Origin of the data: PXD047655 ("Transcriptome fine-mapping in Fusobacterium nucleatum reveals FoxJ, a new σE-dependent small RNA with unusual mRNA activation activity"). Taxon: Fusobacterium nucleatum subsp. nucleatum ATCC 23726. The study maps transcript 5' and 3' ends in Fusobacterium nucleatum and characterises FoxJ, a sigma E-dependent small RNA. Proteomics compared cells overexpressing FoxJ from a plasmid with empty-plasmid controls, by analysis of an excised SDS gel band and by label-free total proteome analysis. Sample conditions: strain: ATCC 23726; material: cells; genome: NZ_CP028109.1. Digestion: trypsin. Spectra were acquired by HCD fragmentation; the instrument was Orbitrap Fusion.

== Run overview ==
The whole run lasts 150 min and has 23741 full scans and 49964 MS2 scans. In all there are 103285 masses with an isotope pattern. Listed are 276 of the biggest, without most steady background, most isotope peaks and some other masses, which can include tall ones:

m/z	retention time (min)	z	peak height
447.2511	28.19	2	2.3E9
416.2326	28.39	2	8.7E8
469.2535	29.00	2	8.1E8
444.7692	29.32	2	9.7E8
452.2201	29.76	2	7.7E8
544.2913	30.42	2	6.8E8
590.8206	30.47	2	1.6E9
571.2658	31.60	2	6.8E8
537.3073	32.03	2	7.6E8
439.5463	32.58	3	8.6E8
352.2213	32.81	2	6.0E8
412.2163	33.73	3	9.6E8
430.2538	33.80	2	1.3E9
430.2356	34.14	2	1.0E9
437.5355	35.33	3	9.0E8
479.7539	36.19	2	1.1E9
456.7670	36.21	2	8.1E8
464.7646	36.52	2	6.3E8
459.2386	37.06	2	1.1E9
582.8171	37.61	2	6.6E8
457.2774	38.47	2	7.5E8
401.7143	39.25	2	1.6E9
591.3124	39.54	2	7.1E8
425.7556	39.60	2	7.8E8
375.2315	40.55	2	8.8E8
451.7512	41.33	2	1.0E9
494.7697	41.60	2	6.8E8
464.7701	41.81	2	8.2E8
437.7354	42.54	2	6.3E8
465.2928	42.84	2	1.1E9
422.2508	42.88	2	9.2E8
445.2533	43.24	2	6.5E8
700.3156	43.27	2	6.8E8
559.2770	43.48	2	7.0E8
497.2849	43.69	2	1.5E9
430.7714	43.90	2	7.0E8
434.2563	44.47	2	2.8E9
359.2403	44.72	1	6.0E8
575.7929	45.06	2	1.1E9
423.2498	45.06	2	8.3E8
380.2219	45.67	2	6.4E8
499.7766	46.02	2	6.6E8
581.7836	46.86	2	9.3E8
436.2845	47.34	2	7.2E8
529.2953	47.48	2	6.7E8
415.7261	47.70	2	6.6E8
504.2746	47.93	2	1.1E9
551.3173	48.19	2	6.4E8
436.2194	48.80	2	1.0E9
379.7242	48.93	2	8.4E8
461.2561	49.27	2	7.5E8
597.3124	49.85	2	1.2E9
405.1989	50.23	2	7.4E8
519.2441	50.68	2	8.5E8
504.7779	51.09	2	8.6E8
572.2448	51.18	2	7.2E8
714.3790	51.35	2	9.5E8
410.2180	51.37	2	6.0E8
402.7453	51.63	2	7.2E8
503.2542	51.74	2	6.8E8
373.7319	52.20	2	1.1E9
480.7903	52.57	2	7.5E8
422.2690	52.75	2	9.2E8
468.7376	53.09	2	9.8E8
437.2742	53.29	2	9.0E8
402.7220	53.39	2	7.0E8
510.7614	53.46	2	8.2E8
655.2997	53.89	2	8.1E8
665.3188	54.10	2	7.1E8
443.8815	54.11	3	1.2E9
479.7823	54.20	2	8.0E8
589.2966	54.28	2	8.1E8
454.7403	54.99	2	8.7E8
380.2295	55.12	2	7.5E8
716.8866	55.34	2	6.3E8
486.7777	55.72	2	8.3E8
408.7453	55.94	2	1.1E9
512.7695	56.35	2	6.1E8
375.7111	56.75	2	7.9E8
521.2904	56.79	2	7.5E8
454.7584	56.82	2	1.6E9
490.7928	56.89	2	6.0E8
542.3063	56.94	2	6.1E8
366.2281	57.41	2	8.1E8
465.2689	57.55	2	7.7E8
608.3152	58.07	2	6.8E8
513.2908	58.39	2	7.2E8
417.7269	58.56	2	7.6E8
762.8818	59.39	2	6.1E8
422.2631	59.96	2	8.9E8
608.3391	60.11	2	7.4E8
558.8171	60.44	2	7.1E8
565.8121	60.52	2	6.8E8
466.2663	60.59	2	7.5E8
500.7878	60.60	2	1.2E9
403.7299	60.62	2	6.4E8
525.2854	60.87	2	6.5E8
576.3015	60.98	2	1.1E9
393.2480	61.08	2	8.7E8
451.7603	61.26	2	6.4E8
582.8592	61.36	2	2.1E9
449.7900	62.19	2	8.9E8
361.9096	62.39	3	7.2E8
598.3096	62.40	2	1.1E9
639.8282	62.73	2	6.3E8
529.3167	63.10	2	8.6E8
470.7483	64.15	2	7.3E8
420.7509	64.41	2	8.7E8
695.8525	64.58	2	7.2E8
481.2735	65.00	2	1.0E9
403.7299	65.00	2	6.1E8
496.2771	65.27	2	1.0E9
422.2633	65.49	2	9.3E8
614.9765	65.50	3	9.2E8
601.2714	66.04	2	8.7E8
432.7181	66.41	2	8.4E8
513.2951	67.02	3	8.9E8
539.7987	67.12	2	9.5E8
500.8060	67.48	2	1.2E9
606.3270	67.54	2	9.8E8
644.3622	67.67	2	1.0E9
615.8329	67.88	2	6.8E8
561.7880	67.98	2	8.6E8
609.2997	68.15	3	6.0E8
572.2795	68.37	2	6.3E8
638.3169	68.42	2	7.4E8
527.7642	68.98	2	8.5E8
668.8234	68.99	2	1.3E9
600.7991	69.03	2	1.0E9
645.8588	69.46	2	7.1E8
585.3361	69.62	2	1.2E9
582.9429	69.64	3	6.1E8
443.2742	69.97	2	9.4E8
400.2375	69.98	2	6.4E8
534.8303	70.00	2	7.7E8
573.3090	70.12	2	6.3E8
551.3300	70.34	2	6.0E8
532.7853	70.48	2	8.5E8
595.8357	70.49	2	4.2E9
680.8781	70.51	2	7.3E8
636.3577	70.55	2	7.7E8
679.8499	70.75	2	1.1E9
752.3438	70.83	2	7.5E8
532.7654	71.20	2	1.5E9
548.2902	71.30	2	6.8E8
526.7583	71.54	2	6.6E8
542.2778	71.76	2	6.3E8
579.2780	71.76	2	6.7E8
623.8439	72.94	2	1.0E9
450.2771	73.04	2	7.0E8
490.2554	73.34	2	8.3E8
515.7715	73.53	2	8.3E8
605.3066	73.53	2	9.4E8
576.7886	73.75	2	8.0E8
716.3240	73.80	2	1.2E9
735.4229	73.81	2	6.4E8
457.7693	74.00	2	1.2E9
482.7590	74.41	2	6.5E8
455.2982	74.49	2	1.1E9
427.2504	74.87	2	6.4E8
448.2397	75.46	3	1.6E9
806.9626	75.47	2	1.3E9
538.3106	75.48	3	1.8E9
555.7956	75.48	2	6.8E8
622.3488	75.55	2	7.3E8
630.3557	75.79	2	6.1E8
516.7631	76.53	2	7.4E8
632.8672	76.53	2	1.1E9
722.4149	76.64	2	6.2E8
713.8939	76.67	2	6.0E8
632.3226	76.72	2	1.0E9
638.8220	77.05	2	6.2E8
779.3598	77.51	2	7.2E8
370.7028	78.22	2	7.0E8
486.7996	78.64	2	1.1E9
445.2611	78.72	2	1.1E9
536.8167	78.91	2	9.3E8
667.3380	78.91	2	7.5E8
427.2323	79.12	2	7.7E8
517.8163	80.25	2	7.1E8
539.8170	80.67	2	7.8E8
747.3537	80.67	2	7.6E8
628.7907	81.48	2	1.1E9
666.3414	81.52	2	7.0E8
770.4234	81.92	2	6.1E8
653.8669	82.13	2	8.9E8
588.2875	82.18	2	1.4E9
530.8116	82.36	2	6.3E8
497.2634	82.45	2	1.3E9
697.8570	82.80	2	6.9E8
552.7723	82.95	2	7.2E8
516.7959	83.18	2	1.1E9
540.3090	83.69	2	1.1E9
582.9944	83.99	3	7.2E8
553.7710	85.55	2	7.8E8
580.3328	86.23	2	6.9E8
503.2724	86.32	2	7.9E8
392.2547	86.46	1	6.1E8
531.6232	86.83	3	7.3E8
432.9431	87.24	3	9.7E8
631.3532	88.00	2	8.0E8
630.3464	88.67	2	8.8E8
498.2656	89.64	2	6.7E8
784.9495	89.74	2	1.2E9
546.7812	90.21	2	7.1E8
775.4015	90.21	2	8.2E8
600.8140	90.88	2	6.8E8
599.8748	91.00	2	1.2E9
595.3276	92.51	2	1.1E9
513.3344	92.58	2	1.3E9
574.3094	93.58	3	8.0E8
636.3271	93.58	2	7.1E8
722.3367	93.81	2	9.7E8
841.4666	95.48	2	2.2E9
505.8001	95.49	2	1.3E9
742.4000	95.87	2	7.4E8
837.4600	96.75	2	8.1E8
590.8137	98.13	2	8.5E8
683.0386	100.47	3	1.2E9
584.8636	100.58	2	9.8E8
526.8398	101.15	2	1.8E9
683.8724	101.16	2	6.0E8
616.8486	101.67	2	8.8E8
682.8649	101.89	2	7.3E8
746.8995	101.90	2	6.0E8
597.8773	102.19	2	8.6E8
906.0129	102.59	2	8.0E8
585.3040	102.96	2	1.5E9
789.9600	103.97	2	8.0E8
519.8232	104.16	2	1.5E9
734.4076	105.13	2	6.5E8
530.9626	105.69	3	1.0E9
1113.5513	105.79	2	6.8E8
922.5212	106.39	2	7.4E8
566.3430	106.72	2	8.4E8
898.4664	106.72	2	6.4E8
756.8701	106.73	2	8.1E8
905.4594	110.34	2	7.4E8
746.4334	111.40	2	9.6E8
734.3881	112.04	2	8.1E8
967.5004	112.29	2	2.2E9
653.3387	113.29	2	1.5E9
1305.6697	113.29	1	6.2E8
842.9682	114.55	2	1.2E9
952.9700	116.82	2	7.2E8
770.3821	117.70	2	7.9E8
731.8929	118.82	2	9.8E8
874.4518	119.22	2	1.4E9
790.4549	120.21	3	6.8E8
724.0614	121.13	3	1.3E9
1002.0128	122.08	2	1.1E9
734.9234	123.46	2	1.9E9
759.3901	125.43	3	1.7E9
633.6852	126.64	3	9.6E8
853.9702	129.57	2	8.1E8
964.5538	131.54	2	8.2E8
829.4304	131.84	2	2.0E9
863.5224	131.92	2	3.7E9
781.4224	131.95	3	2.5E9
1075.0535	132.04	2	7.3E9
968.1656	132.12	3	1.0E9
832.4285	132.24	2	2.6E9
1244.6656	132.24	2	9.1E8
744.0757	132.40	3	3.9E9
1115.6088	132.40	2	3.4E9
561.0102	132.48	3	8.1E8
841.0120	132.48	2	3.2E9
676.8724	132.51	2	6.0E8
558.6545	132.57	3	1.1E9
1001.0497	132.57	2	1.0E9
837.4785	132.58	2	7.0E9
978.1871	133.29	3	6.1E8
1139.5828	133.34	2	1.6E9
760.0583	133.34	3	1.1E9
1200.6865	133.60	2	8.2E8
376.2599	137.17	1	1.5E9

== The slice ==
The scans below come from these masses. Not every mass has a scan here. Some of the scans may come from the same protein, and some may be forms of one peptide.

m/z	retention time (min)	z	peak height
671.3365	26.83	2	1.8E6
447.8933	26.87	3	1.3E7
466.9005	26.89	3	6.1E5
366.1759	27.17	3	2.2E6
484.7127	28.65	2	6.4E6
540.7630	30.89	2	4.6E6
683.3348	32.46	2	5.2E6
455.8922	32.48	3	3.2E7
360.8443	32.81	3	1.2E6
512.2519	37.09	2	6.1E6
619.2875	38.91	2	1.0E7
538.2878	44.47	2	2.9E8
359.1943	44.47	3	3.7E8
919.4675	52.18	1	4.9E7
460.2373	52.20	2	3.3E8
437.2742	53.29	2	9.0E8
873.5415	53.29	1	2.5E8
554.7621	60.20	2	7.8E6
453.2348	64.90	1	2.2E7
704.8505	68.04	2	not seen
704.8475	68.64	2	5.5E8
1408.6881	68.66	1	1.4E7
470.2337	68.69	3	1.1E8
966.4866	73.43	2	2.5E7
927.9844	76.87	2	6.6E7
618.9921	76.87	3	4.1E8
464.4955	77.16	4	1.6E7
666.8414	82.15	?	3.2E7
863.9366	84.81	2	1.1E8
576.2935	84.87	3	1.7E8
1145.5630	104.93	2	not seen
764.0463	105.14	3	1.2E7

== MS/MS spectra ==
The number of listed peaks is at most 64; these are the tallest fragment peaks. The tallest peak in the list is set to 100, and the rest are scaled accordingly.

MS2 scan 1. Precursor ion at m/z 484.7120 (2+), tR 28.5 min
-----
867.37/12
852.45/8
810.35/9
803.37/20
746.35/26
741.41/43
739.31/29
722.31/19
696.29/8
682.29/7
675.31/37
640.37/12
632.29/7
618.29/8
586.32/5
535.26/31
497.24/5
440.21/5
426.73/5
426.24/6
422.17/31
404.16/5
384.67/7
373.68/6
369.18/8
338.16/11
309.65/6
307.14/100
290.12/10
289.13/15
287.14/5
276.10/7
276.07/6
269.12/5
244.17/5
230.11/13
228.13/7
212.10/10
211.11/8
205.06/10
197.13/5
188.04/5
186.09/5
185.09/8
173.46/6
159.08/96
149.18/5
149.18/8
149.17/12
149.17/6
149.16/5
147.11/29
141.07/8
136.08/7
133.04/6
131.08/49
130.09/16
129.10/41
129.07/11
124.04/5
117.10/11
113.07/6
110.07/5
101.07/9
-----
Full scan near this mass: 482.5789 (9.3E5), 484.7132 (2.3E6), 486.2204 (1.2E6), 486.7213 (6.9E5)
Fragment annotation: [(101.07, "internal-GA-CO"), (129.07, "internal-GA"), (129.10, "y1-H2O"), (130.09, "y1-NH3"), (131.08, "a2"), (133.04, "imm. C(cam)"), (141.07, "b2-H2O"), (147.11, "y1"), (159.08, "b2"), (186.09, "internal-GAG"), (205.06, "internal-GM[+15.9949]"), (212.10, "b3-H2O"), (230.11, "b3"), (269.12, "b4-H2O"), (276.07, "internal-DC[+57.0215]"), (276.10, "internal-AGM[+15.9949]"), (287.14, "b4"), (289.13, "y2-H2O"), (290.12, "y2-NH3"), (307.14, "y2"), (404.16, "y3-H2O"), (422.17, "y3"), (535.26, "y4"), (618.29, "y5-CH4SO"), (675.31, "y6-CH4SO"), (682.29, "y5"), (739.31, "y6"), (746.35, "y7-CH4SO"), (803.37, "y8-CH4SO"), (810.35, "y7"), (867.37, "y8")]
Candidate peptides:
* TGAGM[+15.9949]LDC[+57.0215]K 0.99
Source protein: Elongation factor Ts (tsf, Q8R600)

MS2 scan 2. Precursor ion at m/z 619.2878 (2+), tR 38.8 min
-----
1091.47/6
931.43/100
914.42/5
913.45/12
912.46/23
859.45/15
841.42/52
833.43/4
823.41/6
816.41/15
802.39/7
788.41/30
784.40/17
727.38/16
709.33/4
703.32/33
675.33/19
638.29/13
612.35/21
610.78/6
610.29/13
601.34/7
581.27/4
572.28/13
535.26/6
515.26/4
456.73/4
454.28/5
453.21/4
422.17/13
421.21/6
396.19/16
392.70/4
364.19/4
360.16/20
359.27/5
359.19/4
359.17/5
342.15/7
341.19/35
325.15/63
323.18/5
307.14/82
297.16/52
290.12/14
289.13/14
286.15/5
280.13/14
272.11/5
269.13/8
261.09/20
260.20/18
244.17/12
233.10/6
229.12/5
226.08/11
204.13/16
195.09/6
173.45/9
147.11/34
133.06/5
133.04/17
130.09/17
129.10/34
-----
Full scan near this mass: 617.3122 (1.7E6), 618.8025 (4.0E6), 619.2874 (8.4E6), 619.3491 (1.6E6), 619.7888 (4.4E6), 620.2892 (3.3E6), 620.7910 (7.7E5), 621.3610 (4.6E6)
Compared with scan 1, this peptide measures about 269.15 Da heavier. The peaks in common include that scan's y1, y2, y3 and y4.
Fragment annotation: [(129.10, "y1-H2O"), (130.09, "y1-NH3"), (133.04, "imm. C(cam)"), (147.11, "y1"), (269.13, "b2-NH3"), (286.15, "b2"), (289.13, "y2-H2O"), (290.12, "y2-NH3"), (307.14, "y2"), (360.16, "internal-MLD"), (422.17, "y3"), (515.26, "b5"), (535.26, "y4"), (572.28, "b6"), (610.29, "precursor-H2O(2+)"), (675.33, "a7"), (703.32, "b7"), (788.41, "a8"), (816.41, "b8"), (931.43, "b9"), (1091.47, "b10")]
Candidate peptides:
* ERTGAGMLDC[+57.0215]K 0.99
Source protein: Elongation factor Ts (tsf, Q8R600)

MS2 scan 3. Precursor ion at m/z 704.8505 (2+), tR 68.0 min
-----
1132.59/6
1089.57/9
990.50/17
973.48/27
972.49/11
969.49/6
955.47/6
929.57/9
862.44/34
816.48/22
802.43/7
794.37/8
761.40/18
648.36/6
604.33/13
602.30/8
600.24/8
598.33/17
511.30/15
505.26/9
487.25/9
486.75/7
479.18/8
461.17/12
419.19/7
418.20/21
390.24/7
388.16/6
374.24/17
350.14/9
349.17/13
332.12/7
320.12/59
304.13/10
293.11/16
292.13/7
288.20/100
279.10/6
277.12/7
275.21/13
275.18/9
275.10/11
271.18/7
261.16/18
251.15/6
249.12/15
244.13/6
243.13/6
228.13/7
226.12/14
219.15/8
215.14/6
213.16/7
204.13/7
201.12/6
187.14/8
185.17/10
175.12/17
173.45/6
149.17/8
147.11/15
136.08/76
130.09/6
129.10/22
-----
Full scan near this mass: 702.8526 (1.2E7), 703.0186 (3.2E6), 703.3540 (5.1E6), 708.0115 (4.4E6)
Fragment annotation: [(129.10, "y1-H2O"), (130.09, "y1-NH3"), (136.08, "imm. Y"), (147.11, "y1"), (204.13, "y2"), (228.13, "internal-VQ"), (244.13, "y3-NH3"), (251.15, "internal-HL"), (261.16, "y3"), (292.13, "a3"), (320.12, "b3"), (374.24, "y4"), (388.16, "internal-YSH"), (419.19, "b4"), (486.75, "y9-H2O(2+)"), (487.25, "y9-NH3(2+)"), (511.30, "y5"), (598.33, "y6"), (761.40, "y7"), (862.44, "y8"), (972.49, "y9-H2O"), (973.48, "y9-NH3"), (990.50, "y9"), (1089.57, "y10")]
Candidate peptides:
* DGFVQTYSHLGGK 0.99
Source protein: Elongation factor Ts (tsf, Q8R600)

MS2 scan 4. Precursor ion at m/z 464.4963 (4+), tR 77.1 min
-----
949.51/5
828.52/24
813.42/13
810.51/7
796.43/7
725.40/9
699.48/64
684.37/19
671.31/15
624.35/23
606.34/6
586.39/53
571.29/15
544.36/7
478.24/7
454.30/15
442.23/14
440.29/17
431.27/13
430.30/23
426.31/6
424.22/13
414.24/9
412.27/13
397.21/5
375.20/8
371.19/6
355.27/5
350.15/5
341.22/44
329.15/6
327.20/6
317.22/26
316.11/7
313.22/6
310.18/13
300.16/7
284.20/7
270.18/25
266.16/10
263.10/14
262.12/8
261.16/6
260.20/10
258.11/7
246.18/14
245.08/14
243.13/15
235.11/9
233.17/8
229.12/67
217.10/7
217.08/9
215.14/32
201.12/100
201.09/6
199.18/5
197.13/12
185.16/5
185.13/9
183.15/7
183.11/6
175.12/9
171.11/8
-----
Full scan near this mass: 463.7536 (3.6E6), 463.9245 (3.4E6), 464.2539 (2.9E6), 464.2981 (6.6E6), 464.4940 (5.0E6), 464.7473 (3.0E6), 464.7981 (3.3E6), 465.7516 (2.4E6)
Fragment annotation: [(185.13, "b2"), (412.27, "y3"), (414.24, "a5"), (424.22, "b5-H2O"), (442.23, "b5"), (606.34, "y5-H2O"), (624.35, "y5"), (725.40, "y6"), (796.43, "y7")]
Candidate peptides:
* IAAEGLIFDEATPDHKK 0.90
Source protein: Elongation factor Ts (tsf, Q8R600)
Likely also present: VEIGVIAVK, charge 2, m/z 464.30; its peaks: b2 229.12, y2 246.18, y3 317.22, y4 430.30, y6 586.39, y7 699.48, y8 828.52

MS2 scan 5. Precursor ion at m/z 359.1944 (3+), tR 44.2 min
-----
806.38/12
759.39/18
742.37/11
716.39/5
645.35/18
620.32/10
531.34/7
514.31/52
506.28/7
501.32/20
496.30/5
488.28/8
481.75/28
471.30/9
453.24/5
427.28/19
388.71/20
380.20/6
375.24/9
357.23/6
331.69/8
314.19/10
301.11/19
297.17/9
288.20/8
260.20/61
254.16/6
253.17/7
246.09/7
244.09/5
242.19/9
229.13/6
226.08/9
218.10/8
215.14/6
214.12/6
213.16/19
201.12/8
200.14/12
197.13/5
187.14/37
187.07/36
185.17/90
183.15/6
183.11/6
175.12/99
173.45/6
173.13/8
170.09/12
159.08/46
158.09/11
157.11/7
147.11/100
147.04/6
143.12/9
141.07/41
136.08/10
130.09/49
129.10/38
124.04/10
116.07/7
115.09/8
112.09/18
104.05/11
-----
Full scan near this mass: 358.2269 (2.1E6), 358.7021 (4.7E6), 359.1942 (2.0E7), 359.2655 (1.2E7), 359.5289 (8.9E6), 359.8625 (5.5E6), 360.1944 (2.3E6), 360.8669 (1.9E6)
Fragment annotation: [(104.05, "imm. M"), (112.09, "imm. R-NH3"), (143.12, "a2"), (157.11, "y1-H2O"), (158.09, "y1-NH3"), (175.12, "y1"), (301.11, "internal-GEN"), (314.19, "y2-NH3"), (331.69, "y5(2+)"), (357.23, "internal-SLR"), (380.20, "y6-NH3(2+)"), (388.71, "y6(2+)"), (427.28, "y3-NH3"), (453.24, "y7(2+)"), (481.75, "y8(2+)"), (514.31, "y4-NH3"), (531.34, "y4"), (645.35, "y5-NH3"), (759.39, "y6-NH3")]
Candidate peptides:
* IGENMSLRR 0.99
Source protein: Elongation factor Ts (tsf, Q8R600)

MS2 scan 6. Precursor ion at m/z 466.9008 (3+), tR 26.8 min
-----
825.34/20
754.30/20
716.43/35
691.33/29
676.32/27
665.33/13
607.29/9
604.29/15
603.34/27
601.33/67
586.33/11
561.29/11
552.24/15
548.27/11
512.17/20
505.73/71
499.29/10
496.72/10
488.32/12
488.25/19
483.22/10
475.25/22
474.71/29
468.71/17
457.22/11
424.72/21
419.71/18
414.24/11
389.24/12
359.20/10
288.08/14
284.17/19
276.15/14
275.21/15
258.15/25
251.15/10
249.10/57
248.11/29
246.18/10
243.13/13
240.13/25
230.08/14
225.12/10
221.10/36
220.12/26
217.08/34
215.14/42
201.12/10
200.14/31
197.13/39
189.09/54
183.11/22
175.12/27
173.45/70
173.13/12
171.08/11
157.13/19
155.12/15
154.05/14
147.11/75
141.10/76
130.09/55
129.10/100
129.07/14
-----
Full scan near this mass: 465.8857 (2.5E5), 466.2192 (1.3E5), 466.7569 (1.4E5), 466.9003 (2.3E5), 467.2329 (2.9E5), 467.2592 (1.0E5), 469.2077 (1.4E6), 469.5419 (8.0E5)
Fragment annotation: [(129.10, "y1-H2O"), (130.09, "y1-NH3"), (147.11, "y1"), (240.13, "b2-NH3"), (258.15, "y2-H2O"), (276.15, "y2"), (288.08, "internal-DGD"), (389.24, "y3"), (419.71, "b7(2+)"), (496.72, "b9-H2O(2+)"), (499.29, "b4"), (505.73, "b9(2+)"), (561.29, "y5"), (586.33, "b5"), (607.29, "y11(2+)"), (676.32, "y6")]
Candidate peptides:
* [+57.0215]-KALESHDGDIEK 0.45
* KALESH[+57.0215]DGDIEK 0.15
* K[+57.0215]ALESHDGDIEK 0.10
* KALE[+57.0215]SHDGDIEK 0.05
Localization is not certain.
Source protein: Elongation factor Ts (tsf, Q8R600), if the peptide is right

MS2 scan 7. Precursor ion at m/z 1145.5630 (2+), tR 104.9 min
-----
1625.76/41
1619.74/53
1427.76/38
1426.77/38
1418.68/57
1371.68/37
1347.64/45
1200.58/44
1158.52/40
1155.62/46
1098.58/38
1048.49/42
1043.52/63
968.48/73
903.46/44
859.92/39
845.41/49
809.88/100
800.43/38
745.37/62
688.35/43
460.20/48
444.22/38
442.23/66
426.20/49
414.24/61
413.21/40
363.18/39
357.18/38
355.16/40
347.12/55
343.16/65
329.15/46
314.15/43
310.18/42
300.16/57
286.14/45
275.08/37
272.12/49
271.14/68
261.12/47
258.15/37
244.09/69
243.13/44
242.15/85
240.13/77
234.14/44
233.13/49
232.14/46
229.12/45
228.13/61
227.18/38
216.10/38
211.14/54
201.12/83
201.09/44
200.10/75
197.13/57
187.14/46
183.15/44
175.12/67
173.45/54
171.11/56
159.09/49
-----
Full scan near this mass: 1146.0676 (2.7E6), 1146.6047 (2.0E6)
Fragment annotation: [(272.12, "b3"), (286.14, "y3-NH3"), (329.15, "b4"), (413.21, "y4-H2O"), (414.24, "a5"), (442.23, "b5"), (745.37, "b14(2+)"), (809.88, "b15(2+)"), (1200.58, "b11"), (1347.64, "b12"), (1418.68, "b13")]
Candidate peptides:
* VGDGIEKKEEDFAAEVAAQING 0.90
Source protein: a variant or close relative of Elongation factor Ts (tsf, Q8R600)

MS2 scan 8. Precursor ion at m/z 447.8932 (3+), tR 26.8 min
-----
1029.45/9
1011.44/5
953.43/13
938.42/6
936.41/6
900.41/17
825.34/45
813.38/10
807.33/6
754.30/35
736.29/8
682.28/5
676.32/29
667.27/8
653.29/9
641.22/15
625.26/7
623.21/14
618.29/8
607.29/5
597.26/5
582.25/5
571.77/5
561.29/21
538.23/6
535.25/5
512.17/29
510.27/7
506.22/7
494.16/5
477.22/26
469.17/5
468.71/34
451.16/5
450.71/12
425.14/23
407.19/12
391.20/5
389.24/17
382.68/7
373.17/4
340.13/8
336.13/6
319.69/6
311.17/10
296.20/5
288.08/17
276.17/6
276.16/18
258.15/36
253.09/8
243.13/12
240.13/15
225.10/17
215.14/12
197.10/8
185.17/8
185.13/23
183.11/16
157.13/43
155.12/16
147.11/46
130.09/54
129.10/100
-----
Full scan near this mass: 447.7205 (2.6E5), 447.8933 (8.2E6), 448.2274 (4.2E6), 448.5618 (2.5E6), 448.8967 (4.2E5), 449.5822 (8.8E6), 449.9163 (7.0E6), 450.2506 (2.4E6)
Fragment annotation: [(129.10, "y1-H2O"), (130.09, "y1-NH3"), (147.11, "y1"), (157.13, "internal-AL-CO"), (183.11, "b2-NH3"), (185.13, "internal-AL"), (197.10, "internal-SH-CO"), (215.14, "internal-LE-CO"), (225.10, "internal-SH"), (243.13, "internal-LE"), (253.09, "internal-HD"), (258.15, "y2-H2O"), (276.16, "y2"), (288.08, "internal-DGD"), (296.20, "b3-NH3"), (340.13, "internal-SHD"), (382.68, "b7-NH3(2+)"), (389.24, "y3"), (391.20, "b7(2+)"), (407.19, "y7(2+)"), (425.14, "internal-HDGD"), (450.71, "y8(2+)"), (468.71, "b9-NH3(2+)"), (469.17, "internal-ESHD"), (477.22, "b9(2+)"), (506.22, "y9-H2O(2+)"), (561.29, "y5"), (571.77, "y10(2+)"), (607.29, "y11(2+)"), (676.32, "y6"), (813.38, "y7"), (900.41, "y8"), (936.41, "b9-NH3"), (953.43, "b9"), (1011.44, "y9-H2O"), (1029.45, "y9")]
Candidate peptides:
* KALESHDGDIEK 0.99
Source protein: Elongation factor Ts (tsf, Q8R600)

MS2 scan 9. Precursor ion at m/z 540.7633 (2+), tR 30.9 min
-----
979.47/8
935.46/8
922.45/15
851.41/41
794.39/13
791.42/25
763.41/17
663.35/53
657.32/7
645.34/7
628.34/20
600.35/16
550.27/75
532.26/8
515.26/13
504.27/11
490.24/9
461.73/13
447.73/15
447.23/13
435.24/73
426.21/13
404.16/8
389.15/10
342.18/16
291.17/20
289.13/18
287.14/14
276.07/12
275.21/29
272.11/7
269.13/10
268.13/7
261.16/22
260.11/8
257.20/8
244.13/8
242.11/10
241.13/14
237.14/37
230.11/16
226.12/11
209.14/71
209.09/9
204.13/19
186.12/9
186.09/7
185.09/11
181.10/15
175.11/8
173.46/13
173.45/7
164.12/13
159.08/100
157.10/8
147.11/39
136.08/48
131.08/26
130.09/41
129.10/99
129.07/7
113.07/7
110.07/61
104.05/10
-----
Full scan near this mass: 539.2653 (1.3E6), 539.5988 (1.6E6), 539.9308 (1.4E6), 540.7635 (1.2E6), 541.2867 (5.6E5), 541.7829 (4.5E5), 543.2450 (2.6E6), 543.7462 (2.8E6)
Relative to scan 1, the neutral mass is about 112.10 Da heavier. The peaks in common include that scan's b2, b3, b4 and y1. Moved by the same mass: that scan's y5 to 794.39 (y6 here), y6 to 851.41 (y7 here), y7 to 922.45 (y8 here), y8 to 979.47 (y9 here).
Fragment annotation: [(104.05, "imm. M"), (129.07, "internal-GA"), (129.10, "y1-H2O"), (130.09, "y1-NH3"), (131.08, "a2"), (147.11, "y1"), (159.08, "b2"), (186.09, "internal-GAG"), (230.11, "b3"), (257.20, "y2-H2O"), (260.11, "internal-AGM"), (269.13, "b4-H2O"), (275.21, "y2"), (276.07, "internal-DC[+57.0215]"), (287.14, "b4"), (289.13, "internal-C[+57.0215]K"), (389.15, "internal-LDC[+57.0215]"), (404.16, "internal-DC[+57.0215]K"), (426.21, "y7(2+)"), (435.24, "y3"), (461.73, "y8(2+)"), (490.24, "y9(2+)"), (532.26, "y4-H2O"), (550.27, "y4"), (645.34, "y5-H2O"), (663.35, "y5"), (794.39, "y6"), (851.41, "y7"), (922.45, "y8"), (979.47, "y9")]
Candidate peptides:
* TGAGMLDC[+57.0215]KK 0.99
Source protein: Elongation factor Ts (tsf, Q8R600)
Likely also present: TREQLYSGK, charge 2, m/z 541.29; its peaks: y2 204.13, y3 291.17, b4 515.26, b5 628.34, b8 935.46

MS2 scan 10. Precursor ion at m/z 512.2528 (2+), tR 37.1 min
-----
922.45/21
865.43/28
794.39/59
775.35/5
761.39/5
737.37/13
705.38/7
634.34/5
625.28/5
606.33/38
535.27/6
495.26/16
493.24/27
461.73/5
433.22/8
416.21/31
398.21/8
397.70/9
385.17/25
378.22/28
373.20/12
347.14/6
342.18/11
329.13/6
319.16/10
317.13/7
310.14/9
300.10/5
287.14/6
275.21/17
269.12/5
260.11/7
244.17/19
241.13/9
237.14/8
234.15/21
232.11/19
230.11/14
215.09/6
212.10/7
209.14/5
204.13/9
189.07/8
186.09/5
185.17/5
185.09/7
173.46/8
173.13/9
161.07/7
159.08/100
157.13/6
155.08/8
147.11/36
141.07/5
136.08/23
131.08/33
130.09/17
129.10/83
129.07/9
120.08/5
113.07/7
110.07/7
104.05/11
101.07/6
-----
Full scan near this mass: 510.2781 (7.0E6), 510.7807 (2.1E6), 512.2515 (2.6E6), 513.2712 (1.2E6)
Against scan 9, this peptide measures about 57.02 Da lighter. Recurring here: scan 9's b2, b3, b4, y1 and y2. Moved by the same mass: scan 9's y3 to 378.22, y4 to 493.24, y5 to 606.33, y6 to 737.37, y7 to 794.39.
Fragment annotation: [(101.07, "internal-GA-CO"), (104.05, "imm. M"), (129.07, "internal-GA"), (129.10, "y1-H2O"), (130.09, "y1-NH3"), (131.08, "a2"), (141.07, "b2-H2O"), (147.11, "y1"), (159.08, "b2"), (161.07, "internal-GM-CO"), (186.09, "internal-GAG"), (189.07, "internal-GM"), (212.10, "b3-H2O"), (230.11, "b3"), (232.11, "internal-CK"), (260.11, "internal-AGM"), (269.12, "b4-H2O"), (275.21, "y2"), (287.14, "b4"), (317.13, "internal-GAGM"), (347.14, "internal-DCK"), (378.22, "y3"), (397.70, "y7(2+)"), (433.22, "y8(2+)"), (461.73, "y9(2+)"), (493.24, "y4"), (606.33, "y5"), (737.37, "y6"), (794.39, "y7"), (865.43, "y8"), (922.45, "y9")]
Candidate peptides:
* TGAGMLDCKK 0.99
Source protein: Elongation factor Ts (tsf, Q8R600)

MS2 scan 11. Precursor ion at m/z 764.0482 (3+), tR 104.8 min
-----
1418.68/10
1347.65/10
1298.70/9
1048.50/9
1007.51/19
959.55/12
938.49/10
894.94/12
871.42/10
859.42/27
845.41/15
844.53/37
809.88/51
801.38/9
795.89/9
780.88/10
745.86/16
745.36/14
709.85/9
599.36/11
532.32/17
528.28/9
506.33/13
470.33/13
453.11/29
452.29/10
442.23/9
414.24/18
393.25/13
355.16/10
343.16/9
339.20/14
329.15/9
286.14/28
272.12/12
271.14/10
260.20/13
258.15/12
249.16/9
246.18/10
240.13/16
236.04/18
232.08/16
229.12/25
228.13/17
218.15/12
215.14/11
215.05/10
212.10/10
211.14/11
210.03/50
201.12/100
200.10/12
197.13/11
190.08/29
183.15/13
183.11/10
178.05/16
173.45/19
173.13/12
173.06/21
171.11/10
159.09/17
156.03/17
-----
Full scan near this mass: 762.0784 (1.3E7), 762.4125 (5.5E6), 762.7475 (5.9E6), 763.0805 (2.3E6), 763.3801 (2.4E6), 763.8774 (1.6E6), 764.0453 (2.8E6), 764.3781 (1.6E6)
Same neutral mass as scan 7, at another charge and at about the same time. The peaks in common include that scan's b3, b4, b5, b12, b13, b14(2+) and b15(2+).
Fragment annotation: [(173.06, "y2-NH3"), (190.08, "y2"), (271.14, "internal-AAQ"), (272.12, "b3"), (286.14, "y3-NH3"), (329.15, "b4"), (343.16, "internal-GDGI"), (414.24, "b8(2+)"), (442.23, "b5"), (709.85, "b13(2+)"), (745.36, "b14(2+)"), (745.86, "b14(2+) 13C"), (809.88, "b15(2+)"), (859.42, "b16(2+)"), (894.94, "b17(2+)"), (938.49, "b9-H2O"), (1347.65, "b12"), (1418.68, "b13")]
Candidate peptides:
* VGDGIEKKEEDFAAEVAAQING 0.99
Source protein: a variant or close relative of Elongation factor Ts (tsf, Q8R600)

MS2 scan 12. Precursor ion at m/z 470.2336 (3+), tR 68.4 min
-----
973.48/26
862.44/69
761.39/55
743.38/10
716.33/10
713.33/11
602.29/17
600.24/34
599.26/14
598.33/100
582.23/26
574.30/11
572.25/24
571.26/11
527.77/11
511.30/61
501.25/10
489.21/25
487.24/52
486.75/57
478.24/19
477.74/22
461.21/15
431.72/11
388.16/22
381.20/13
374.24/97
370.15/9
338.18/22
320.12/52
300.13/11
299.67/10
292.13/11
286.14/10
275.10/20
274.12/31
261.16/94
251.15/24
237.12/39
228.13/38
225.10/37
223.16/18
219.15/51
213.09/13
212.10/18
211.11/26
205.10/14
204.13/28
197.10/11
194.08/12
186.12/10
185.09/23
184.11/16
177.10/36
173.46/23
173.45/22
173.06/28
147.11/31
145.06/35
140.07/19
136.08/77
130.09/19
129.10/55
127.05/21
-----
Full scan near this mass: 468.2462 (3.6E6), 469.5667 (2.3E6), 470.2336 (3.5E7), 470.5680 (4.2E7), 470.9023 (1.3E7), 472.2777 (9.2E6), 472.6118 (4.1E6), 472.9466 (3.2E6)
Same neutral mass as scan 3, in a different charge state and at about the same time. The peaks in common include scan 3's y1, y2, y3, y4, y5, y6, y7 and y8.
Fragment annotation: [(129.10, "y1-H2O"), (130.09, "y1-NH3"), (136.08, "imm. Y"), (145.06, "a2"), (147.11, "y1"), (173.06, "b2"), (177.10, "internal-GF-CO"), (186.12, "y2-H2O"), (197.10, "internal-SH-CO"), (204.13, "y2"), (205.10, "internal-GF"), (223.16, "internal-HL-CO"), (225.10, "internal-SH"), (228.13, "internal-VQ"), (251.15, "internal-HL"), (261.16, "y3"), (292.13, "a3"), (299.67, "y6(2+)"), (320.12, "b3"), (338.18, "internal-SHL"), (370.15, "internal-YSH-H2O"), (374.24, "y4"), (381.20, "y7(2+)"), (388.16, "internal-YSH"), (431.72, "y8(2+)"), (486.75, "y9-H2O(2+)"), (487.24, "y9-NH3(2+)"), (489.21, "internal-TYSH"), (501.25, "internal-YSHL"), (511.30, "y5"), (598.33, "y6"), (743.38, "y7-H2O"), (761.39, "y7"), (862.44, "y8"), (973.48, "y9-NH3")]
Candidate peptides:
* DGFVQTYSHLGGK 0.99
Source protein: Elongation factor Ts (tsf, Q8R600)

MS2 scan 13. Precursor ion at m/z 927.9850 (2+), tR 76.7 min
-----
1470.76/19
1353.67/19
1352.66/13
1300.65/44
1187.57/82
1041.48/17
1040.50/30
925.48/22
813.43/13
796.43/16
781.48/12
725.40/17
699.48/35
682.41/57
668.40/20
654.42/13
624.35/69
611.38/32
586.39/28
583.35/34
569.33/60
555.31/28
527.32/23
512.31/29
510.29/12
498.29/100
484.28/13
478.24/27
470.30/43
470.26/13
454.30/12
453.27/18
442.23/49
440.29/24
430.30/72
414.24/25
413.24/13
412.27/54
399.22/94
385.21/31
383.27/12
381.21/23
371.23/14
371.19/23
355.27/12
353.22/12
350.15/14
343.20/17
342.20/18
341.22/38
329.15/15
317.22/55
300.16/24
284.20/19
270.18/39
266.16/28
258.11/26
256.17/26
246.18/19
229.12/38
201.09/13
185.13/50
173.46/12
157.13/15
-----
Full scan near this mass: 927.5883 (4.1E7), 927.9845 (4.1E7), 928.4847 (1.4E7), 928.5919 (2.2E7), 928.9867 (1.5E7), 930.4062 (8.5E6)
The same neutral mass as scan 4, at another charge and at about the same time. Recurring here: that scan's b2, b5, y3, y5, y6 and y7.
Fragment annotation: [(157.13, "a2"), (185.13, "b2"), (256.17, "b3"), (258.11, "internal-AEG"), (284.20, "internal-GLI"), (300.16, "internal-EGL"), (329.15, "internal-AAEG"), (350.15, "internal-PDH"), (371.19, "internal-AEGL"), (385.21, "b4"), (412.27, "y3"), (413.24, "internal-EGLI"), (414.24, "a5"), (442.23, "b5"), (478.24, "internal-PDHK"), (527.32, "a6"), (555.31, "b6"), (624.35, "y5"), (668.40, "b7"), (725.40, "y6"), (796.43, "y7"), (925.48, "y8"), (1040.50, "y9"), (1187.57, "y10"), (1300.65, "y11"), (1470.76, "y13")]
Candidate peptides:
* IAAEGLIFDEATPDHKK 0.99
Source protein: Elongation factor Ts (tsf, Q8R600)

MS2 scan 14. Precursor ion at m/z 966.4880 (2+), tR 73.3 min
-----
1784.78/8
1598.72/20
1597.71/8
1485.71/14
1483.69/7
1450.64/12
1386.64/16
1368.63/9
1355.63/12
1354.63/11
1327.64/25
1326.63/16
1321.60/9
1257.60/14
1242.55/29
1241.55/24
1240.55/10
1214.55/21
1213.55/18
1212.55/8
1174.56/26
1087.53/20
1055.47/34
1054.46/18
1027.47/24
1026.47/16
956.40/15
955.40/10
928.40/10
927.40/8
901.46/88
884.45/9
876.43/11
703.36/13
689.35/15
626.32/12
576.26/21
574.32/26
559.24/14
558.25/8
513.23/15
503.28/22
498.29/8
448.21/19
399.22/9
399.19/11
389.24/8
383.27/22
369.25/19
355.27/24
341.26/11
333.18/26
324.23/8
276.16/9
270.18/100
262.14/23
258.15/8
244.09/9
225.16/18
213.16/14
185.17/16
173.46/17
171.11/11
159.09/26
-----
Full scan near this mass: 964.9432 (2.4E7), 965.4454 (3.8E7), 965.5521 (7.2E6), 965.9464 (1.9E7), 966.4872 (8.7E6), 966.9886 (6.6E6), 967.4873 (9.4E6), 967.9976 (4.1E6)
Fragment annotation: [(171.11, "b2"), (258.15, "y2-H2O"), (270.18, "b3"), (276.16, "y2"), (355.27, "a4"), (369.25, "internal-GVIV"), (383.27, "b4"), (389.24, "y3"), (399.19, "internal-PTEA"), (503.28, "y4"), (513.23, "internal-PTEAN"), (574.32, "y5"), (626.32, "internal-PTEANL"), (703.36, "y6"), (901.46, "y8"), (1087.53, "y10"), (1174.56, "y11"), (1257.60, "y12-CH4SO"), (1321.60, "y12"), (1386.64, "y13-CH4SO"), (1450.64, "y13"), (1485.71, "y14-CH4SO")]
Candidate peptides:
* LGVIVEM[+15.9949]SGEPTEANLEK 0.99
Source protein: Elongation factor Ts (tsf, Q8R600)
Likely also present: YQDRDNYVWIQDADK, charge 2, m/z 964.94; its peaks: y2 262.14, y3 333.18, y4 448.21, y5 576.26, y6 689.35, b7 955.40, b8 1054.46, b9 1240.55

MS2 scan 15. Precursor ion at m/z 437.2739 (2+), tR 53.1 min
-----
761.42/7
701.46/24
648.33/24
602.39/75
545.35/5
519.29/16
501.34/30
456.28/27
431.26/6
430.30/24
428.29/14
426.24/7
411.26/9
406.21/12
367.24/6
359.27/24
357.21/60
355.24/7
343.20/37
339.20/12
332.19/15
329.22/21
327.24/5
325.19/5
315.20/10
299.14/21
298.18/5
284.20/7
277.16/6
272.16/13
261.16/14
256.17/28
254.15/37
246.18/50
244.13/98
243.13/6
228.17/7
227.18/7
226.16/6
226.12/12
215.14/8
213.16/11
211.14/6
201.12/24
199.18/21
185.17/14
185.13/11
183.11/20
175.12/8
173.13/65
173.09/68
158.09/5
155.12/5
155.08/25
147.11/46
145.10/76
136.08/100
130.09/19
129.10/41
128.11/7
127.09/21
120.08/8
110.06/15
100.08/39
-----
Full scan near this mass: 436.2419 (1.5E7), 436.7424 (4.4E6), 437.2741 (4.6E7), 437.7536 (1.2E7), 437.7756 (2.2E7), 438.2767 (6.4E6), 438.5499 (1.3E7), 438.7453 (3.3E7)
Fragment annotation: [(129.10, "y1-H2O"), (130.09, "y1-NH3"), (145.10, "a2"), (147.11, "y1"), (155.08, "b2-H2O"), (173.09, "b2"), (226.12, "internal-TAA-H2O"), (228.17, "y2-H2O"), (244.13, "internal-TAA"), (246.18, "y2"), (254.15, "b3-H2O"), (256.17, "internal-AAL"), (272.16, "b3"), (284.20, "internal-ALV"), (343.20, "internal-VTAA"), (355.24, "internal-AALV"), (357.21, "internal-TAAL"), (359.27, "y3"), (426.24, "b5-H2O"), (430.30, "y4"), (501.34, "y5"), (602.39, "y6"), (701.46, "y7")]
Candidate peptides:
* ATVTAALVK 0.99
Source protein: Elongation factor Ts (tsf, Q8R600)

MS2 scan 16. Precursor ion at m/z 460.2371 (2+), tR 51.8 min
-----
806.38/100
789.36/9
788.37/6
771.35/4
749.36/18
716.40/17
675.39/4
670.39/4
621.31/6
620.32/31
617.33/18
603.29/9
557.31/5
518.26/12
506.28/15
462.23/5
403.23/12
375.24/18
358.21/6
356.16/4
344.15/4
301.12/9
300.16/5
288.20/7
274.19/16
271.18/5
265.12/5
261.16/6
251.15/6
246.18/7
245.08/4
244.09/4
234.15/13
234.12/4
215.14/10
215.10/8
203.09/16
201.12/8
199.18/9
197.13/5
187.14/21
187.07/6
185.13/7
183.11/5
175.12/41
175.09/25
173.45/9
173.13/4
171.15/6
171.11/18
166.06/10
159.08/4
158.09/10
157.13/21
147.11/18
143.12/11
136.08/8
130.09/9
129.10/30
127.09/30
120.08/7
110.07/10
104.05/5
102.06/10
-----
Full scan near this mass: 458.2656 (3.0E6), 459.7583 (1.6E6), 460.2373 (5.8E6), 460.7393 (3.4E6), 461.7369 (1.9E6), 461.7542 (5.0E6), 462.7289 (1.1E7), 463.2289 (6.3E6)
Fragment annotation: [(102.06, "imm. E"), (104.05, "imm. M"), (143.12, "a2"), (158.09, "y1-NH3"), (159.08, "internal-GE-CO"), (171.11, "b2"), (173.13, "internal-SL-CO"), (175.12, "y1"), (183.11, "internal-SL-H2O"), (187.07, "internal-GE"), (201.12, "internal-SL"), (244.09, "internal-EN"), (271.18, "y2-NH3"), (288.20, "y2"), (300.16, "b3"), (301.12, "internal-GEN"), (358.21, "y3-NH3"), (375.24, "y3"), (506.28, "y4"), (603.29, "y5-NH3"), (620.32, "y5"), (749.36, "y6"), (788.37, "y7-H2O"), (789.36, "y7-NH3"), (806.38, "y7")]
Candidate peptides:
* IGENMSLR 0.99
Source protein: Elongation factor Ts (tsf, Q8R600)

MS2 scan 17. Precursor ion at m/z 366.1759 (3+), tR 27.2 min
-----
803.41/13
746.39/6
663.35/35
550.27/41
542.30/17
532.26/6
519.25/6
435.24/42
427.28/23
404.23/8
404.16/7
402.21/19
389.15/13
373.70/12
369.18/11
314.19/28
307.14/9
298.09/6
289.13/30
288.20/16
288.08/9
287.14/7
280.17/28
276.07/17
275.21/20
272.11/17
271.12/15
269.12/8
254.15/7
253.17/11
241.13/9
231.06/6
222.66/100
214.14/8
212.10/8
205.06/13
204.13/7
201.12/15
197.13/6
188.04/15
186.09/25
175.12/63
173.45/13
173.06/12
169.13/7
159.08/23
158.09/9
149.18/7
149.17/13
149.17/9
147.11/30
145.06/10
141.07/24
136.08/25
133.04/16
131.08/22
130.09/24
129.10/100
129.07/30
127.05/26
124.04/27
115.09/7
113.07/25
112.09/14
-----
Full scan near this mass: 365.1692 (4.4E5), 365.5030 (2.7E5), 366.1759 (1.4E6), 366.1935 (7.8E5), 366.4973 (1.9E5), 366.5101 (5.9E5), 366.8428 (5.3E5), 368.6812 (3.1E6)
Compared with scan 9, the neutral mass is about 15.99 Da heavier. Shared peaks include scan 9's b2, b4, y1, y2, y3, y4 and y5.
Fragment annotation: [(129.10, "y1-H2O"), (130.09, "y1-NH3"), (131.08, "a2"), (133.04, "imm. C(cam)"), (141.07, "b2-H2O"), (147.11, "y1"), (159.08, "b2"), (186.09, "internal-GAG"), (212.10, "b3-H2O"), (269.12, "b4-H2O"), (275.21, "y2"), (287.14, "b4"), (389.15, "internal-LDC[+57.0215]"), (404.16, "internal-DC[+57.0215]K"), (435.24, "y3"), (532.26, "y4-H2O"), (550.27, "y4"), (663.35, "y5"), (746.39, "y6-CH4SO"), (803.41, "y7-CH4SO")]
Candidate peptides:
* TGAGM[+15.9949]LDC[+57.0215]KK 0.99
Source protein: Elongation factor Ts (tsf, Q8R600)

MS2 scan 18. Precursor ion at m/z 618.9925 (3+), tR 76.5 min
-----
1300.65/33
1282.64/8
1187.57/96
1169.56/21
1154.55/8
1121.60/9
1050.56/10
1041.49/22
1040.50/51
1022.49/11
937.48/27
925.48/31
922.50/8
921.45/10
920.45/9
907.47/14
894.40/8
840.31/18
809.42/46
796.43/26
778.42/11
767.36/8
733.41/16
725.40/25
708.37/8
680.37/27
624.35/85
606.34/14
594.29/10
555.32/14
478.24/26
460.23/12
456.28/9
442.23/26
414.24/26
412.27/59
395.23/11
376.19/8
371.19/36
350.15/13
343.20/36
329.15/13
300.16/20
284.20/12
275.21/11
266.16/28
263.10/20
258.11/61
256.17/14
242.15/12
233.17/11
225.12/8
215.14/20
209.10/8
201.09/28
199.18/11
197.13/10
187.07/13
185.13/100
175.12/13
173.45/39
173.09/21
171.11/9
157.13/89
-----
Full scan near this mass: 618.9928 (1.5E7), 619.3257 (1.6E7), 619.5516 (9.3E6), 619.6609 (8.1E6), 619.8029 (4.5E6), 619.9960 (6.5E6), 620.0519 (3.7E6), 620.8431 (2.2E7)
The same neutral mass as scan 13, in a different charge state and at about the same time. The peaks in common include scan 13's y3, y5, y6, y7, y8, y9, y10 and y11.
Fragment annotation: [(157.13, "a2"), (171.11, "internal-GL"), (173.09, "internal-AT"), (185.13, "b2"), (187.07, "internal-EG"), (201.09, "internal-AE"), (256.17, "b3"), (258.11, "internal-AEG"), (263.10, "internal-FD"), (266.16, "internal-HK"), (275.21, "y2"), (284.20, "internal-GLI"), (300.16, "internal-EGL"), (329.15, "internal-AAEG"), (350.15, "internal-PDH"), (371.19, "internal-AEGL"), (376.19, "internal-IFD"), (412.27, "y3"), (414.24, "a5"), (442.23, "b5"), (478.24, "internal-PDHK"), (555.32, "b6"), (594.29, "y10(2+)"), (606.34, "y5-H2O"), (624.35, "y5"), (708.37, "y6-NH3"), (725.40, "y6"), (778.42, "y7-H2O"), (796.43, "y7"), (907.47, "y8-H2O"), (925.48, "y8"), (1022.49, "y9-H2O"), (1040.50, "y9"), (1169.56, "y10-H2O"), (1187.57, "y10"), (1282.64, "y11-H2O"), (1300.65, "y11")]
Candidate peptides:
* IAAEGLIFDEATPDHKK 0.99
Source protein: Elongation factor Ts (tsf, Q8R600)

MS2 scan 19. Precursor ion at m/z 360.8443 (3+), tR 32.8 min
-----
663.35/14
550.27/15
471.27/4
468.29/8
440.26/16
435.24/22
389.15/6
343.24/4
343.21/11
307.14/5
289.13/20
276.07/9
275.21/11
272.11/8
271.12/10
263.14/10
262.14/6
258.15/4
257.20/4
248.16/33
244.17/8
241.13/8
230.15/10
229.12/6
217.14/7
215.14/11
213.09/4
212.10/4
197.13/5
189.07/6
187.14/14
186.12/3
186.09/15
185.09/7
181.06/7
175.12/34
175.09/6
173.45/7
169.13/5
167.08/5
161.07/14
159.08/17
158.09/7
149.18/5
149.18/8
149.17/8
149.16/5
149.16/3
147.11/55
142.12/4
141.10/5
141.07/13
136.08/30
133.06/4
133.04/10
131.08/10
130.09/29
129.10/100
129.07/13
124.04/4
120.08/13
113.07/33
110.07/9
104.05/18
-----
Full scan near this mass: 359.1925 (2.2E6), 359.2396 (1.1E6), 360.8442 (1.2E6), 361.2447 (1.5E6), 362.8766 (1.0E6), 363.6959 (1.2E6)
The same neutral mass as scan 9, at another charge, but 2 min later. The peaks in common include scan 9's b2, y1, y2, y3, y4 and y5.
Fragment annotation: [(104.05, "imm. M"), (129.10, "y1-H2O"), (130.09, "y1-NH3"), (131.08, "a2"), (133.04, "imm. C(cam)"), (141.07, "b2-H2O"), (147.11, "y1"), (159.08, "b2"), (186.09, "internal-GAG"), (212.10, "b3-H2O"), (257.20, "y2-H2O"), (275.21, "y2"), (389.15, "internal-LDC[+57.0215]"), (435.24, "y3"), (550.27, "y4"), (663.35, "y5")]
Candidate peptides:
* TGAGMLDC[+57.0215]KK 0.99
Source protein: Elongation factor Ts (tsf, Q8R600)

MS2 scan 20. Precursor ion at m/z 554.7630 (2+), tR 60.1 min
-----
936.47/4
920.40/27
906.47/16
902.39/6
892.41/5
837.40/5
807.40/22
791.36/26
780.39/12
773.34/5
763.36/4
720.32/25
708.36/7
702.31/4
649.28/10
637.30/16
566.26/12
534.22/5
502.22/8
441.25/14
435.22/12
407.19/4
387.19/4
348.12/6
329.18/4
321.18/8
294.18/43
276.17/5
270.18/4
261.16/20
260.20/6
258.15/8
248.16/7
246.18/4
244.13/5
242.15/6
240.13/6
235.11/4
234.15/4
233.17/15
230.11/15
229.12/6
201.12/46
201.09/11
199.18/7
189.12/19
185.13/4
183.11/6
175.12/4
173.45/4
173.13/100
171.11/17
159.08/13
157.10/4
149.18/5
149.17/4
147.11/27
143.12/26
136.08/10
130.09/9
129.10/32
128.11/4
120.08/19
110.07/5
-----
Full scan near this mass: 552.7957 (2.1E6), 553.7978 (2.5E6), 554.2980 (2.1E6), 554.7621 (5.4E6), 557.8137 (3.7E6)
Fragment annotation: [(120.08, "imm. F"), (171.11, "y2-H2O"), (189.12, "y2"), (240.13, "b2-H2O"), (258.15, "b2"), (387.19, "b3"), (502.22, "b4"), (649.28, "b5"), (702.31, "b6-H2O"), (720.32, "b6"), (763.36, "a7"), (773.34, "b7-H2O"), (791.36, "b7"), (892.41, "a8"), (902.39, "b8-H2O"), (920.40, "b8")]
Candidate peptides:
* KEEDFAAEVA 0.99
Source protein: a variant or close relative of Elongation factor Ts (tsf, Q8R600)

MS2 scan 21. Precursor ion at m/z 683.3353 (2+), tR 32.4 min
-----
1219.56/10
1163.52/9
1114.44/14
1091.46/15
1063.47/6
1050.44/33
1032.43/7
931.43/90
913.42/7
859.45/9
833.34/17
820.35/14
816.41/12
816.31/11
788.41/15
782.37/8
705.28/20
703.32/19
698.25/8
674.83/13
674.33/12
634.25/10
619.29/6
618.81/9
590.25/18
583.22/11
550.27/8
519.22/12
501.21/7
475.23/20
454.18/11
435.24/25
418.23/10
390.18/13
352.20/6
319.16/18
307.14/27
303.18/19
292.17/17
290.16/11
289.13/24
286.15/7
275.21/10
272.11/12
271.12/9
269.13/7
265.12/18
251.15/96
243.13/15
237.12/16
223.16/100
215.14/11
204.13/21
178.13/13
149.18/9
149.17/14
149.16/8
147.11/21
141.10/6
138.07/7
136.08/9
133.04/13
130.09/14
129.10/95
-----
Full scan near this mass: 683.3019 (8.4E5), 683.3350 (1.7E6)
Relative to scan 2, the neutral mass is about 128.10 Da heavier. Recurring here: that scan's b2, b7, b8, b9, b10 and y1. Moved by the same mass: scan 2's y2 to 435.24 (y3 here), y3 to 550.27 (y4 here).
Fragment annotation: [(129.10, "y1-H2O"), (130.09, "y1-NH3"), (133.04, "imm. C(cam)"), (147.11, "y1"), (269.13, "b2-NH3"), (275.21, "y2"), (286.15, "b2"), (435.24, "y3"), (550.27, "y4"), (618.81, "y11(2+)"), (674.33, "precursor-H2O(2+)"), (674.83, "precursor-H2O(2+) 13C"), (703.32, "b7"), (788.41, "a8"), (816.41, "b8"), (913.42, "b9-H2O"), (931.43, "b9"), (1063.47, "a10"), (1091.46, "b10"), (1219.56, "b11")]
Candidate peptides:
* ERTGAGMLDC[+57.0215]KK 0.99
Source protein: Elongation factor Ts (tsf, Q8R600)
Likely also present: HLTESVDEM[+15.9949]C[+57.0215]K, charge 2, m/z 682.80; its peaks: b2 251.15, y2 307.14, b3 352.20, y3 454.18, y4 583.22, y5 698.25, b7 782.37, y9 1114.44

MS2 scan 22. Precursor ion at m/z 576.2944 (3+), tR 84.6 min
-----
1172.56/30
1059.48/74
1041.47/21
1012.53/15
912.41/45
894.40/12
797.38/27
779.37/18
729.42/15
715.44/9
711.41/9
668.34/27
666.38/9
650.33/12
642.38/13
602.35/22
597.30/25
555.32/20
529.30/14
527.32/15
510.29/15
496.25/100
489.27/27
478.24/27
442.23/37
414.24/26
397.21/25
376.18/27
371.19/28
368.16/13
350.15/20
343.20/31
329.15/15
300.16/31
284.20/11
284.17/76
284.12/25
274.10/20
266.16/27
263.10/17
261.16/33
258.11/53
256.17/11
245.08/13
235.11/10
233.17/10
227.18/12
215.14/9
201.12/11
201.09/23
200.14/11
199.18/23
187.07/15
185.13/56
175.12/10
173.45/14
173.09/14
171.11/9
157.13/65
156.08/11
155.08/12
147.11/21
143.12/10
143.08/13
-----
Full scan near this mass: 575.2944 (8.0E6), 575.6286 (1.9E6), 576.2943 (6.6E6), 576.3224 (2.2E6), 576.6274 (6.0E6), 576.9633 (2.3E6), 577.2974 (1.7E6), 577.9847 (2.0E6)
Against scan 13, this peptide measures about 128.09 Da lighter. Shared peaks include that scan's b2, b3, b5 and b6. Shifted by that mass: scan 13's y3 to 284.17 (y2 here), y5 to 496.25 (y4 here), y6 to 597.30 (y5 here), y7 to 668.34 (y6 here), y8 to 797.38 (y7 here).
Fragment annotation: [(143.08, "internal-AA"), (143.12, "internal-GL-CO"), (147.11, "y1"), (155.08, "internal-AT-H2O"), (157.13, "a2"), (171.11, "internal-GL"), (173.09, "internal-AT"), (185.13, "b2"), (187.07, "internal-EG"), (199.18, "internal-LI-CO"), (201.09, "internal-AE"), (227.18, "internal-LI"), (235.11, "internal-FD-CO"), (245.08, "internal-DE"), (256.17, "b3"), (258.11, "internal-AEG"), (263.10, "internal-FD"), (266.16, "y2-H2O"), (284.17, "y2"), (284.20, "internal-GLI"), (300.16, "internal-EGL"), (329.15, "internal-AAEG"), (350.15, "internal-PDH"), (371.19, "internal-AEGL"), (376.18, "internal-IFD"), (414.24, "a5"), (442.23, "b5"), (478.24, "y4-H2O"), (489.27, "internal-LIFD"), (496.25, "y4"), (527.32, "a6"), (555.32, "b6"), (597.30, "y5"), (650.33, "y6-H2O"), (668.34, "y6"), (779.37, "y7-H2O"), (797.38, "y7"), (894.40, "y8-H2O"), (912.41, "y8"), (1041.47, "y9-H2O"), (1059.48, "y9"), (1172.56, "y10")]
Candidate peptides:
* IAAEGLIFDEATPDHK 0.99
Source protein: Elongation factor Ts (tsf, Q8R600)

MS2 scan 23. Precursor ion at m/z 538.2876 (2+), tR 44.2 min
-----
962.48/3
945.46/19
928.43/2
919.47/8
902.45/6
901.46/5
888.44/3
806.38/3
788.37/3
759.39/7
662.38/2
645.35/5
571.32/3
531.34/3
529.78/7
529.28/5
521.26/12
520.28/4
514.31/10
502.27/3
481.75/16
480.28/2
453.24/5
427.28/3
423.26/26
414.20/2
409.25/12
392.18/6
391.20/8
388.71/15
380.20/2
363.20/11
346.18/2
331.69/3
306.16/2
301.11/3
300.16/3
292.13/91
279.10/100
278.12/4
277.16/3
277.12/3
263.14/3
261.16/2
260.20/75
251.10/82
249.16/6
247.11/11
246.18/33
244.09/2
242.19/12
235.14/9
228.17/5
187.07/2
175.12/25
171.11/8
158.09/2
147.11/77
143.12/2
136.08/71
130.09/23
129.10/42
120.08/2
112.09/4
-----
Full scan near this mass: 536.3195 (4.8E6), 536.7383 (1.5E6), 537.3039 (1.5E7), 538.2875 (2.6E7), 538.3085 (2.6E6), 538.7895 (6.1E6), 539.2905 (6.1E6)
Same neutral mass as scan 5, in a different charge state and at about the same time. The peaks in common include scan 5's y1, y4, y5(2+), y6(2+), y7(2+) and y8(2+).
Fragment annotation: [(112.09, "imm. R-NH3"), (143.12, "a2"), (158.09, "y1-NH3"), (171.11, "b2"), (175.12, "y1"), (300.16, "b3"), (331.69, "y5(2+)"), (380.20, "y6-NH3(2+)"), (388.71, "y6(2+)"), (414.20, "b4"), (427.28, "y3-NH3"), (453.24, "y7(2+)"), (481.75, "y8(2+)"), (514.31, "y4-NH3"), (529.28, "precursor-H2O(2+)"), (529.78, "precursor-NH3(2+)"), (531.34, "y4"), (645.35, "y5-NH3"), (662.38, "y5"), (759.39, "y6-NH3"), (888.44, "y7-NH3"), (901.46, "b8"), (945.46, "y8-NH3"), (962.48, "y8")]
Candidate peptides:
* IGENMSLRR 0.99
Source protein: Elongation factor Ts (tsf, Q8R600)

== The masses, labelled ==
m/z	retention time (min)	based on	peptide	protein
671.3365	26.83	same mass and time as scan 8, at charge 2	KALESHDGDIEK	tsf
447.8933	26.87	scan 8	KALESHDGDIEK	tsf
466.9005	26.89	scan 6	[+57.0215]-KALESHDGDIEK (only a guess)	tsf, if the peptide is right
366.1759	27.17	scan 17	TGAGM[+15.9949]LDC[+57.0215]KK	tsf
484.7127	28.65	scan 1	TGAGM[+15.9949]LDC[+57.0215]K	tsf
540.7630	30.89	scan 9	TGAGMLDC[+57.0215]KK	tsf
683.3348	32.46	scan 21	ERTGAGMLDC[+57.0215]KK	tsf
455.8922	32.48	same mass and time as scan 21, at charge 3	ERTGAGMLDC[+57.0215]KK	tsf
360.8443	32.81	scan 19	TGAGMLDC[+57.0215]KK	tsf
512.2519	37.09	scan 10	TGAGMLDCKK	tsf
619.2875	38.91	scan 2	ERTGAGMLDC[+57.0215]K	tsf
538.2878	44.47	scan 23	IGENMSLRR	tsf
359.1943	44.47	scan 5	IGENMSLRR	tsf
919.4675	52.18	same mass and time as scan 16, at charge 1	IGENMSLR	tsf
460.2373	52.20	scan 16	IGENMSLR	tsf
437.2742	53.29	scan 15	ATVTAALVK	tsf
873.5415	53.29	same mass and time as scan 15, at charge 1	ATVTAALVK	tsf
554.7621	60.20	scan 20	KEEDFAAEVA	a variant or close relative of tsf
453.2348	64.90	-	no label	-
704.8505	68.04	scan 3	DGFVQTYSHLGGK	tsf
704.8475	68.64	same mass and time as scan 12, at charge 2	DGFVQTYSHLGGK	tsf
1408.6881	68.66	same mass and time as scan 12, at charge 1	DGFVQTYSHLGGK	tsf
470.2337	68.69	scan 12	DGFVQTYSHLGGK	tsf
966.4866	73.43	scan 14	LGVIVEM[+15.9949]SGEPTEANLEK	tsf
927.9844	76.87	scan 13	IAAEGLIFDEATPDHKK	tsf
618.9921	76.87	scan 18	IAAEGLIFDEATPDHKK	tsf
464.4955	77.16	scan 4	IAAEGLIFDEATPDHKK	tsf
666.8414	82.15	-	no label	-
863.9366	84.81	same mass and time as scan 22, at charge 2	IAAEGLIFDEATPDHK	tsf
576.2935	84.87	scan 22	IAAEGLIFDEATPDHK	tsf
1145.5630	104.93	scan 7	VGDGIEKKEEDFAAEVAAQING	a variant or close relative of tsf
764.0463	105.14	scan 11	VGDGIEKKEEDFAAEVAAQING	a variant or close relative of tsf

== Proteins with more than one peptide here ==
- Scans 1, 2, 3, 4, 5, 7, 8, 9, 10, 11, 12, 13, 14, 15, 16, 17, 18, 19, 20, 21, 22 and 23: 14 peptides of Elongation factor Ts (tsf, Q8R600) or of its close relatives. Scan 6 may belong here too.